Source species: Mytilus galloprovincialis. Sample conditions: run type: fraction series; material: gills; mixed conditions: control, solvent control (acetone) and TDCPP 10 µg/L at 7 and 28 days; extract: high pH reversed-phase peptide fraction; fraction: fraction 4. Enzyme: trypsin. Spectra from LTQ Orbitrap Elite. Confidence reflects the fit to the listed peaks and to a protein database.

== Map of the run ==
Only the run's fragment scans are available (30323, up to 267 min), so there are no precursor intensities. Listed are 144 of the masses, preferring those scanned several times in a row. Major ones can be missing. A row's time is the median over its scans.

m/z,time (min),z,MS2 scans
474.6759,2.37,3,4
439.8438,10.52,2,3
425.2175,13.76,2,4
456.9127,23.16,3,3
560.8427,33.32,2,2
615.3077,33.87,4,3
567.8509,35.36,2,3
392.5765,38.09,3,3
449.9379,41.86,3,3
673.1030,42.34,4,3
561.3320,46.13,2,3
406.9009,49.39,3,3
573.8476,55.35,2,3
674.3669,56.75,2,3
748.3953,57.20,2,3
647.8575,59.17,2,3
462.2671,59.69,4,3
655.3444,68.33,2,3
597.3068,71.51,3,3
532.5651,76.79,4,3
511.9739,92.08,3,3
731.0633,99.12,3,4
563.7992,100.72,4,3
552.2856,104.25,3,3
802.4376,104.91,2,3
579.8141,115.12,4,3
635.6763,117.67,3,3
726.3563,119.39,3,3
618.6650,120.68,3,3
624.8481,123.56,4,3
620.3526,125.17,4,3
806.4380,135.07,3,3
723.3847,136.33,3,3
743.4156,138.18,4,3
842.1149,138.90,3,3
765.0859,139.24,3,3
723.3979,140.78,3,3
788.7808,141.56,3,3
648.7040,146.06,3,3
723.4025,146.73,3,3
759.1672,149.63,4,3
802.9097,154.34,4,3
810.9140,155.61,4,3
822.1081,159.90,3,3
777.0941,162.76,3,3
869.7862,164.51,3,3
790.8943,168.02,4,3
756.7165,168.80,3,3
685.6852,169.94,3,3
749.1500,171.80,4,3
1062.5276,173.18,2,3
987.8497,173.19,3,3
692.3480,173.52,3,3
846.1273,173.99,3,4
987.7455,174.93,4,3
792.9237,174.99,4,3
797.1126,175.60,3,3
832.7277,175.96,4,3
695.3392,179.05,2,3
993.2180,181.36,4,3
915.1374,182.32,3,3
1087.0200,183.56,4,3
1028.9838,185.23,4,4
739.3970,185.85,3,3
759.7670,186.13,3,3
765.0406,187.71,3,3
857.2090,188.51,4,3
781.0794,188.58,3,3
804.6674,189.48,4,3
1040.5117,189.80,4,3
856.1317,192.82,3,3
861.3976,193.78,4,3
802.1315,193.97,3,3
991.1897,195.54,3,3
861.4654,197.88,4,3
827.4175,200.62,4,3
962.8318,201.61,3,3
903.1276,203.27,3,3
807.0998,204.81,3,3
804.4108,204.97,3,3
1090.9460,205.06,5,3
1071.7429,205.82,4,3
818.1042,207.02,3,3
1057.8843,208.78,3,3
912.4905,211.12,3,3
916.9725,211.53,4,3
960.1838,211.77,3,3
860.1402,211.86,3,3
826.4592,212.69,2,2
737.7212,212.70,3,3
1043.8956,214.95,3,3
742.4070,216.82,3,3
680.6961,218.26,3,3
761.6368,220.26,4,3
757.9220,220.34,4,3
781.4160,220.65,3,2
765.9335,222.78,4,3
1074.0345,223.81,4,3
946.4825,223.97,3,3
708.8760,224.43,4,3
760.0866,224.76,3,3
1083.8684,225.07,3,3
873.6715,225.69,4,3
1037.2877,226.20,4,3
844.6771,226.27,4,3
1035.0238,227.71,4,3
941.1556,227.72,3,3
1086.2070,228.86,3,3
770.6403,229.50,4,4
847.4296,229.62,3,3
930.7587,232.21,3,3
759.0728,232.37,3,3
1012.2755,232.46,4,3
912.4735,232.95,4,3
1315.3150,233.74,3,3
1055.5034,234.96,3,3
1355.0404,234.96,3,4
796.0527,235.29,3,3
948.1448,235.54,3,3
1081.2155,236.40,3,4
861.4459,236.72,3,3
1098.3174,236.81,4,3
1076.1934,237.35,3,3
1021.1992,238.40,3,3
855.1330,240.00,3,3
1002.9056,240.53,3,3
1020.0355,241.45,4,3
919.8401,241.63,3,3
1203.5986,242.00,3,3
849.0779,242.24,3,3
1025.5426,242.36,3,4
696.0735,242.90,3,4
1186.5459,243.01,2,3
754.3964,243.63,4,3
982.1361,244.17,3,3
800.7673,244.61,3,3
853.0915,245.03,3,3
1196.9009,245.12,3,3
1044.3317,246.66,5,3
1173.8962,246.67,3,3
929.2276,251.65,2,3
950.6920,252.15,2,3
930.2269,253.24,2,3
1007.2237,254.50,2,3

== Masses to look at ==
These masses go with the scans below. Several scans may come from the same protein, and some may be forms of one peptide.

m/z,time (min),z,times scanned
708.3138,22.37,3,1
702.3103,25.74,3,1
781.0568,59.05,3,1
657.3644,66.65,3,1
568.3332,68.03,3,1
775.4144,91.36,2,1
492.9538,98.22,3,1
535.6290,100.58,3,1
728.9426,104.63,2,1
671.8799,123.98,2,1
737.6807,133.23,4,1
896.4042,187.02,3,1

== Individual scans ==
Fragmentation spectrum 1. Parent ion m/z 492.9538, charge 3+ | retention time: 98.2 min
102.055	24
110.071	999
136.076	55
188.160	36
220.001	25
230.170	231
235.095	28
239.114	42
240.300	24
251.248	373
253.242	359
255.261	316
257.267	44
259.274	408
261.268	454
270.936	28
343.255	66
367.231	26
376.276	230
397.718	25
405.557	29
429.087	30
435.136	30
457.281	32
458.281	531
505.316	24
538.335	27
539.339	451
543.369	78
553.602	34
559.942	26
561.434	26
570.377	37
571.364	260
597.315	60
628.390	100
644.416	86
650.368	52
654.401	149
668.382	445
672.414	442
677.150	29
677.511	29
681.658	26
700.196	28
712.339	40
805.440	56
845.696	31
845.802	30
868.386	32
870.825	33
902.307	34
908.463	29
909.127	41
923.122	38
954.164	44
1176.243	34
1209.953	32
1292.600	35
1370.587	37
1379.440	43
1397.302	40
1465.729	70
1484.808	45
Assignments:
y1 +K[TMT6plex]	376.276
y2 +Y	539.339
y3 +E	668.382
y4 +H	805.440
b1 +[TMT6plex]-L	343.255
b2 +D	458.281
b3 +I	571.364
b4 +T	672.414
y3-H2O	650.368
b4-H2O	654.401
a3	543.369
a4	644.416
internal-TH	239.114
imm E	102.055
imm H	110.071
imm Y	136.076
tag ion	230.170
Assignment: [TMT6plex]-LDITHEYK[TMT6plex]
ID confidence: 0.99
Close rivals: none in contention
Source protein: Transglutaminase 1 (MGAL_10B082882, A0A8B6EMR0)

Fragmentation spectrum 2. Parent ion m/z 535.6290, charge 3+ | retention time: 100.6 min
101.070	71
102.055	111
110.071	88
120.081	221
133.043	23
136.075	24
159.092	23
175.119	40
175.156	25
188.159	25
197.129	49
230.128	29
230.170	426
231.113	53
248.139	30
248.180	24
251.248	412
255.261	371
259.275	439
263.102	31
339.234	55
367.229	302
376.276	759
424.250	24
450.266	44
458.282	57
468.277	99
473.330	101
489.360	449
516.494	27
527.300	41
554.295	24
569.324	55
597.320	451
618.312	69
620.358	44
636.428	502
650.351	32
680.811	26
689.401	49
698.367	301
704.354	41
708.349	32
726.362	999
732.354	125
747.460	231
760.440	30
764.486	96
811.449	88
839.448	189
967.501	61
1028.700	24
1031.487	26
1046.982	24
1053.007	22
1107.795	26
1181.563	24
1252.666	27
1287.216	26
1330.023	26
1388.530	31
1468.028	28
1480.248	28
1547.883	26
Assignments:
y1 +K[TMT6plex]	376.276
y2 +P	473.330
y4 +SE	689.401
y5 +A	760.440
b2 +[TMT6plex]-LD	458.282
b3 +C[Carbamidomethyl]	618.312
b4 +N	732.354
imm E	102.055
imm C(cam)	133.043
tag ion	230.170
Assignment: [TMT6plex]-LDC[Carbamidomethyl]NIASEPK[TMT6plex]
ID confidence: 0.90
Close rivals: none in contention
Source protein: RRM domain-containing protein (MGAL_10B048552, A0A8B6E7S3)
Likely interfering peptide: [TMT6plex]-HTEEIQFLK[TMT6plex], charge 3, m/z 534.98; its peaks: b2 468.277, y2 489.360, b3 597.320, y3 636.428, b4 726.362, y4 764.486, b5 839.448, b6 967.501

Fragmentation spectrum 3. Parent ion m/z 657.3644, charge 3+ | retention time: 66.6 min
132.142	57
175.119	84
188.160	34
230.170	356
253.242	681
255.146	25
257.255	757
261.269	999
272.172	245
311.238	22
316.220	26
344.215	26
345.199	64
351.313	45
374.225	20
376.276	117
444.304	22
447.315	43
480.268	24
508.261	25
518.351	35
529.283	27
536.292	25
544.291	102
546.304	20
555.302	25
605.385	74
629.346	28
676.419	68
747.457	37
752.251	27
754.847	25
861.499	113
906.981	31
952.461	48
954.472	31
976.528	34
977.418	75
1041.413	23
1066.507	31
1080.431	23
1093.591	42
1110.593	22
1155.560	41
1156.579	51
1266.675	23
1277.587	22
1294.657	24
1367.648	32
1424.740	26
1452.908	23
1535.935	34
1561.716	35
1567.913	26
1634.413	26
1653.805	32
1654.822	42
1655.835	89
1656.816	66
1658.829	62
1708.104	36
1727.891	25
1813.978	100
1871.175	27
Assignments:
y1 +K[TMT6plex]	376.276
y2 +A	447.315
y3 +A	518.351
y4 +S	605.385
y5 +A	676.419
y6 +A	747.457
y8 +GG	861.499
y9 +N[Deamidated]	976.528
b1 +[TMT6plex]-D	345.199
b2 +Y	508.261
b5++ +K[TMT6plex]EN[Deamidated]	555.302
b8 +GGA	1294.657
a2	480.268
a8	1266.675
tag ion	230.170
Assignment: [TMT6plex]-DYK[TMT6plex]EN[Deamidated]GGAASAAK[TMT6plex]
ID confidence: 0.90
Close rivals: none in contention
Source protein: High mobility group protein B1 (MGAL_10B052836, A0A8B6BX65)

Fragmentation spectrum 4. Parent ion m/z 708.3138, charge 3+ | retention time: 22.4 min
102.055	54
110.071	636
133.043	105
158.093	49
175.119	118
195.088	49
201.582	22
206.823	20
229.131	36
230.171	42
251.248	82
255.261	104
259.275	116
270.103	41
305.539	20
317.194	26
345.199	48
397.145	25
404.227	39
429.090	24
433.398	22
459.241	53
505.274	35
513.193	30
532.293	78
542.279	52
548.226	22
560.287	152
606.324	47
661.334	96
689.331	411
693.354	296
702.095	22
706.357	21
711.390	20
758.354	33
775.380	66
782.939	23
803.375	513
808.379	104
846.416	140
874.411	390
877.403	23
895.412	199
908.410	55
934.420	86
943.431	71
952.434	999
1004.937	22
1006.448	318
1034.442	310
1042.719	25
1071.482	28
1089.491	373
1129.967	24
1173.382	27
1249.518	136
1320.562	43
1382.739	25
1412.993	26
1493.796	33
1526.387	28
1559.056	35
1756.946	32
Assignments:
y1 +R	175.119
y3 +AA	317.194
y4 +S	404.227
y5 +T	505.274
y6 +T	606.324
y7 +S	693.354
y8 +D	808.379
y9 +S	895.412
y10 +G	952.434
y11 +H	1089.491
y12 +C[Carbamidomethyl]	1249.518
y13 +A	1320.562
b1 +[TMT6plex]-D	345.199
b2 +N	459.241
b3 +T	560.287
b4 +E	689.331
b5 +N	803.375
b6 +A	874.411
b7 +C[Carbamidomethyl]	1034.442
y1-NH3	158.093
y2-NH3	229.131
y9-H2O	877.403
y10-H2O	934.420
y11-H2O	1071.482
b3-H2O	542.279
a3	532.293
a4	661.334
a5	775.380
a6	846.416
a7	1006.448
internal-HG	195.088
internal-HGSD	397.145
imm E	102.055
imm H	110.071
imm C(cam)	133.043
tag ion	230.171
Assignment: [TMT6plex]-DNTENAC[Carbamidomethyl]HGSDSTTSAAR
ID confidence: 0.99
Close rivals: none in contention
Source protein: Nucleoside-diphosphate kinase (MGAL_10B068071, A0A8B6C6M3)

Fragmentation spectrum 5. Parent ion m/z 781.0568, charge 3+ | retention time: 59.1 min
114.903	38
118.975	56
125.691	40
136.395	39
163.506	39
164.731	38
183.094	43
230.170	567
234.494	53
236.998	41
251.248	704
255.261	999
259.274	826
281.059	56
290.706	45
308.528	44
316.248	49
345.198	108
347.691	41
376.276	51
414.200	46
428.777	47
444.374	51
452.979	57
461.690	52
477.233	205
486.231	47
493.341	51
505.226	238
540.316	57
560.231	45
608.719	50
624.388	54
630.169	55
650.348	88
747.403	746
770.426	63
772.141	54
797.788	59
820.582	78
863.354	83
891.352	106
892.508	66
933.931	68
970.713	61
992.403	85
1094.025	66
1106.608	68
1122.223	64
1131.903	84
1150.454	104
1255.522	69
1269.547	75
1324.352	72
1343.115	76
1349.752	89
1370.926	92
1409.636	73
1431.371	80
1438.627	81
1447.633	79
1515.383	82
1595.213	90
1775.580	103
Assignments:
y1 +K[TMT6plex]	376.276
y3 +NC[Carbamidomethyl]	650.348
y4 +P	747.403
y8	1349.752
b1 +[TMT6plex]-D	345.198
b2 +C[Carbamidomethyl]	505.226
b5 +PC[Carbamidomethyl]E	891.352
b6 +T	992.403
b8 +SA	1150.454
a2	477.233
a5	863.354
tag ion	230.170
Assignment: [TMT6plex]-DC[Carbamidomethyl]PC[Carbamidomethyl]ETSASK[TMT6plex]PNC[Carbamidomethyl]K[TMT6plex]
ID confidence: 0.99
Close rivals: none in contention
Source protein: Sarcoplasmic reticulum histidine-rich calcium-binding protein (MGAL_10B062882, A0A8B6BNY1)

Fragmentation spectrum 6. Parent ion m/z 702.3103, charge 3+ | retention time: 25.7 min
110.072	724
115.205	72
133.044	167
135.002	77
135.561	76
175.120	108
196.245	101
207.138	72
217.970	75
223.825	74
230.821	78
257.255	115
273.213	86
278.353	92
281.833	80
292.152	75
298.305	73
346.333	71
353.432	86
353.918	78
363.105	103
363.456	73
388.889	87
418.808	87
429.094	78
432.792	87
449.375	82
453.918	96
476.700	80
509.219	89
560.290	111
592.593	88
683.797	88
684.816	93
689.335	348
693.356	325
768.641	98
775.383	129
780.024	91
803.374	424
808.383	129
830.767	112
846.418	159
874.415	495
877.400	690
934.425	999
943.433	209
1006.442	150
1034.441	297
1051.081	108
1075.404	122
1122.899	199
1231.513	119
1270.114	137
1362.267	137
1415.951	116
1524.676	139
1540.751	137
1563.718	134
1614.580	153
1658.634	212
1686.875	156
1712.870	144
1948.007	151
Compared with scan 4, this peptide measures about 18.01 Da lighter. Recurring here: scan 4's b3, b4, b5, b6, b7, y1, y7 and y8. Shifted by that mass: scan 4's y9 to 877.400, y10 to 934.425, y12 to 1231.513.
Assignments:
y1 +R	175.120
y7	693.356
y8 +D	808.383
y9 +S[Dehydrated]	877.400
y10 +G	934.425
y12 +C[Carbamidomethyl]H	1231.513
b3 +[TMT6plex]-DNT	560.290
b4 +E	689.335
b5 +N	803.374
b6 +A	874.415
b7 +C[Carbamidomethyl]	1034.441
a5	775.383
a6	846.418
imm H	110.072
imm C(cam)	133.044
Assignment: [TMT6plex]-DNTENAC[Carbamidomethyl]HGS[Dehydrated]DSTTSAAR
ID confidence: 0.90
Close rivals: none in contention
Source protein: Nucleoside-diphosphate kinase (MGAL_10B068071, A0A8B6C6M3)

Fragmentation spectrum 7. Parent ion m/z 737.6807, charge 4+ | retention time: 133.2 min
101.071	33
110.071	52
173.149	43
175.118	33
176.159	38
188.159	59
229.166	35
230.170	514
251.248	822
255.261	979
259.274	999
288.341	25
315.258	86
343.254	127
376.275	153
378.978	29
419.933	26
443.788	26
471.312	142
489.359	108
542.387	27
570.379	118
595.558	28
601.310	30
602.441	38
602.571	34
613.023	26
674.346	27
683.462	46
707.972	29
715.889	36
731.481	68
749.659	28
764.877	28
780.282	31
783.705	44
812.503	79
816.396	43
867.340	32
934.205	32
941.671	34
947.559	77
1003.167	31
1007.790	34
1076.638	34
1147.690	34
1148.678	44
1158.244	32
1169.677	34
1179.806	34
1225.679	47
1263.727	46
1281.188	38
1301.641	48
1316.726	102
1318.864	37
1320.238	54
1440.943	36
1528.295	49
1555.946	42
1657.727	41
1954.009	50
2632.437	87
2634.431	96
Assignments:
y1 +K[TMT6plex]	376.275
y2 +I	489.359
y3 +L	602.441
y4 +E	731.481
y6 +SE	947.559
b1 +[TMT6plex]-L	343.254
b2 +Q	471.312
b3 +V	570.379
b4 +I	683.462
b5 +E	812.503
a1	315.258
a3	542.387
imm Q	101.071
tag ion	230.170
Assignment: [TMT6plex]-LQVIEEK[TMT6plex]DDDK[TMT6plex]SEELIK[TMT6plex]
ID confidence: 0.99
Close rivals: none in contention
Source protein: Centriole, cilia and spindle-associated protein (MGAL_10B053608, A0A8B6BTX2)

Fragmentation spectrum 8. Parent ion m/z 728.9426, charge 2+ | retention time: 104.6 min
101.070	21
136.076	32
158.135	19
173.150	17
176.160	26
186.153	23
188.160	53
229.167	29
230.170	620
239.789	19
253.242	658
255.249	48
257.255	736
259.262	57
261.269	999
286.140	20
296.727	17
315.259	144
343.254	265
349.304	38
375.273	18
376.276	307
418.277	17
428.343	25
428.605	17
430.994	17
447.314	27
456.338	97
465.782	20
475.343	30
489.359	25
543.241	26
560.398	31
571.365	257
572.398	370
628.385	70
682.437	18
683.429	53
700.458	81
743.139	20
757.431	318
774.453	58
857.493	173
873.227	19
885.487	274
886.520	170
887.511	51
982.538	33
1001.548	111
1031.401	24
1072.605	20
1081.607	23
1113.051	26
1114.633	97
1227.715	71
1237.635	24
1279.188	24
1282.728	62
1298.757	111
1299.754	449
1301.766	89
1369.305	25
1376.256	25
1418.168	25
Assignments:
y1 +K[TMT6plex]	376.276
y2 +V	475.343
y3 +P	572.398
y4 +Q	700.458
y6 +GE	886.520
y7 +D	1001.548
y8 +I	1114.633
b1 +[TMT6plex]-L	343.254
b2 +I	456.338
b3 +D	571.365
b4 +G	628.385
b5 +E	757.431
b6 +Q	885.487
b7 +P	982.538
b8 +V	1081.607
y4-NH3	683.429
a1	315.259
a2	428.343
a6	857.493
internal-IDG	286.140
imm Q	101.070
tag ion	230.170
Assignment: [TMT6plex]-LIDGEQPVK[TMT6plex]
ID confidence: 0.99
Close rivals: none in contention
Source protein: Coatomer subunit delta (MGAL_10B042941, A0A8B6E248)

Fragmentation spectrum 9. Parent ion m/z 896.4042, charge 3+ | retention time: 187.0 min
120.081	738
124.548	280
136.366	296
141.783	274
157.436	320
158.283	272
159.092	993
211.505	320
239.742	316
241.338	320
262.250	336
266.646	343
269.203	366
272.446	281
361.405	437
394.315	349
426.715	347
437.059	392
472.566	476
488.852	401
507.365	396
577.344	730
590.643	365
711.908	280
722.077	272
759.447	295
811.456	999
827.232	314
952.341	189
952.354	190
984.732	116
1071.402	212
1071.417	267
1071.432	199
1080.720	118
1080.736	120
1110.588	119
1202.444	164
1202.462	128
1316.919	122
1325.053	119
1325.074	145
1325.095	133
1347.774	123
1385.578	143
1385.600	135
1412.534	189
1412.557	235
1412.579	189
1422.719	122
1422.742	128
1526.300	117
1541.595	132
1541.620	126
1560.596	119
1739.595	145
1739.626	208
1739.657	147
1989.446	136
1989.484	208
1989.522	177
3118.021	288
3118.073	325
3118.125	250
Assignments:
y5	577.344
y7 +PH	811.456
b7	952.341
b11	1412.579
imm F	120.081
imm W	159.092
Assignment: [Acetyl]-GEEDRYC[Carbamidomethyl]FIAEWYDPHAAFIR
ID confidence: 0.50
Close rivals: anything else (0.50)
Source protein: Nucleoside-diphosphate kinase (MGAL_10B068071, A0A8B6C6M3), if the peptide is right

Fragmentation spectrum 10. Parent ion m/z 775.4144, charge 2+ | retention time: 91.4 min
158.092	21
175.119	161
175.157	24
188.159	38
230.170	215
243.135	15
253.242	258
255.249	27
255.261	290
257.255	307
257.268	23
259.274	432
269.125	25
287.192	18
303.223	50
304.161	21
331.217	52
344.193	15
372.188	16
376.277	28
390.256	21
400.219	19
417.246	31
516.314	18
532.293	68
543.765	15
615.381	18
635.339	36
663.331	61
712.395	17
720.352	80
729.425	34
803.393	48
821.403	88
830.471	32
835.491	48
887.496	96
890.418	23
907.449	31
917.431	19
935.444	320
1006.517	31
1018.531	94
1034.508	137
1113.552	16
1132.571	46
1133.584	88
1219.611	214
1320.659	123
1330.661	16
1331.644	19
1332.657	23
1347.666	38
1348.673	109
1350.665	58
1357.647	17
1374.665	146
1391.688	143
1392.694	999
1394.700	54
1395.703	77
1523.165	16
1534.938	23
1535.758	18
Assignments:
y1 +R	175.119
y2 +E	304.161
y3 +L	417.246
y4 +V	516.314
y5 +V	615.381
y6 +N	729.425
y7 +T	830.471
y8 +G	887.496
y9 +M	1018.531
y10 +N	1132.571
y11 +S	1219.611
b1 +[TMT6plex]-T	331.217
b3 +SN	532.293
b4 +M	663.331
b5 +G	720.352
b6 +T	821.403
b7 +N	935.444
b8 +V	1034.508
b9 +V	1133.584
y1-NH3	158.092
y3-NH3	400.219
y6-NH3	712.395
b6-H2O	803.393
b7-H2O	917.431
a1	303.223
a2	390.256
a4	635.339
a7	907.449
a8	1006.517
internal-GTNV	372.188
tag ion	230.170
Assignment: [TMT6plex]-TSNMGTNVVLER
ID confidence: 0.99
Close rivals: none in contention
Source protein: Large ribosomal subunit protein eL22 (MGAL_10B090182, A0A8B6F9E7)

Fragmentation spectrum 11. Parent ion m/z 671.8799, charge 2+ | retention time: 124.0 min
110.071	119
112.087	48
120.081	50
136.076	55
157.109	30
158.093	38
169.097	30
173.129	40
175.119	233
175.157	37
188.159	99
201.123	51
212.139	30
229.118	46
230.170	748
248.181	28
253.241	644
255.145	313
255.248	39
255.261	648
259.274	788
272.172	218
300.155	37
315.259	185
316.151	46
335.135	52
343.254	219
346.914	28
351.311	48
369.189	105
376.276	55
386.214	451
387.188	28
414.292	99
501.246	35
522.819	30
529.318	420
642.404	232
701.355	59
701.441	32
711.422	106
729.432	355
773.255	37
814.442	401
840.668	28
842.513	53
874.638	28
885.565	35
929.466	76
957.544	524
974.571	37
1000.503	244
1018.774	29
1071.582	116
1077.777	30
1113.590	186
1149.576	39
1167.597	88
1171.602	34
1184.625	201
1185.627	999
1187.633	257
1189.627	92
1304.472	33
Assignments:
y1 +R	175.119
y2 +P	272.172
y3 +N	386.214
y4 +D	501.246
y6 +SL	701.355
y7 +L	814.442
y8 +D	929.466
y9 +A	1000.503
b1 +[TMT6plex]-L	343.254
b2 +A	414.292
b3 +D	529.318
b4 +L	642.404
b5 +S	729.432
b6 +L	842.513
b7 +D	957.544
b8 +N	1071.582
y1-H2O	157.109
y1-NH3	158.093
y2-NH3	255.145
y3-NH3	369.189
b5-H2O	711.422
a1	315.259
a5	701.441
internal-LS-CO	173.129
internal-LS	201.123
internal-DL	229.118
internal-ADL	300.155
internal-DLS	316.151
internal-ADLS	387.188
imm R-NH3	112.087
tag ion	230.170
Assignment: [TMT6plex]-LADLSLDNPR
ID confidence: 0.99
Close rivals: none in contention
Source protein: Major facilitator superfamily (MFS) profile domain-containing protein (MGAL_10B029002, A0A8B6G4L0)

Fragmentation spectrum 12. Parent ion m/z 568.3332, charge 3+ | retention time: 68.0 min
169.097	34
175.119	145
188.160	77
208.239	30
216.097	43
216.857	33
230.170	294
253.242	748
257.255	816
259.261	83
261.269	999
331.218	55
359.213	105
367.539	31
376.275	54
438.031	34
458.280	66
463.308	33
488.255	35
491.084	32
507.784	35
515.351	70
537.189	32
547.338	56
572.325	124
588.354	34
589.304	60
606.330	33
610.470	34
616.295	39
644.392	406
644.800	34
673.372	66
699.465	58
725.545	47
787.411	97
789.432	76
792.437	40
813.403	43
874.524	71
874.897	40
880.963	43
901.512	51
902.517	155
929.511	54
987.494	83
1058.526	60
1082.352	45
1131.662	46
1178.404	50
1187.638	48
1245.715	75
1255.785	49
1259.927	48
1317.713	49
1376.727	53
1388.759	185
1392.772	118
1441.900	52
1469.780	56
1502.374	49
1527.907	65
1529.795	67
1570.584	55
Assignments:
y1 +R	175.119
y8	1131.662
y9 +N	1245.715
b1 +[TMT6plex]-E	359.213
b2 +V	458.280
b3 +N	572.325
b4 +T	673.372
b5 +N	787.411
b7 +AE	987.494
b8 +A	1058.526
y2-NH3	515.351
y4-NH3	699.465
a1	331.218
tag ion	230.170
Assignment: [TMT6plex]-EVNTNAEALK[TMT6plex]R
ID confidence: 0.99
Close rivals: none in contention
Source protein: V-type proton ATPase subunit a (MGAL_10B027985, A0A8B6DAR5)

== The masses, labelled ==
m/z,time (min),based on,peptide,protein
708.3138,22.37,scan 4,[TMT6plex]-DNTENAC[Carbamidomethyl]HGSDSTTSAAR,Nucleoside-diphosphate kinase (A0A8B6C6M3)
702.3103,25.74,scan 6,[TMT6plex]-DNTENAC[Carbamidomethyl]HGS[Dehydrated]DSTTSAAR,Nucleoside-diphosphate kinase (A0A8B6C6M3)
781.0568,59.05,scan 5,[TMT6plex]-DC[Carbamidomethyl]PC[Carbamidomethyl]ETSASK[TMT6plex]PNC[Carbamidomethyl]K[TMT6plex],Sarcoplasmic reticulum histidine-rich calcium-binding protein (A0A8B6BNY1)
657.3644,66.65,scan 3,[TMT6plex]-DYK[TMT6plex]EN[Deamidated]GGAASAAK[TMT6plex],High mobility group protein B1 (A0A8B6BX65)
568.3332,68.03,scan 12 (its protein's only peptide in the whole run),[TMT6plex]-EVNTNAEALK[TMT6plex]R,V-type proton ATPase subunit a (A0A8B6DAR5) (rests on one peptide)
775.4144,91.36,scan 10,[TMT6plex]-TSNMGTNVVLER,Large ribosomal subunit protein eL22 (A0A8B6F9E7)
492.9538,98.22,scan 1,[TMT6plex]-LDITHEYK[TMT6plex],Transglutaminase 1 (A0A8B6EMR0)
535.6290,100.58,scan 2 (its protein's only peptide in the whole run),[TMT6plex]-LDC[Carbamidomethyl]NIASEPK[TMT6plex],RRM domain-containing protein (A0A8B6E7S3) (rests on one peptide)
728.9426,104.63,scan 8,[TMT6plex]-LIDGEQPVK[TMT6plex],Coatomer subunit delta (A0A8B6E248)
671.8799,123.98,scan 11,[TMT6plex]-LADLSLDNPR,Major facilitator superfamily (MFS) profile domain-containing protein (A0A8B6G4L0)
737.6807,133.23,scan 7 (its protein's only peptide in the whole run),[TMT6plex]-LQVIEEK[TMT6plex]DDDK[TMT6plex]SEELIK[TMT6plex],"Centriole, cilia and spindle-associated protein (A0A8B6BTX2) (rests on one peptide)"
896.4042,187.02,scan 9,[Acetyl]-GEEDRYC[Carbamidomethyl]FIAEWYDPHAAFIR (uncertain),"Nucleoside-diphosphate kinase (A0A8B6C6M3), if the peptide is right"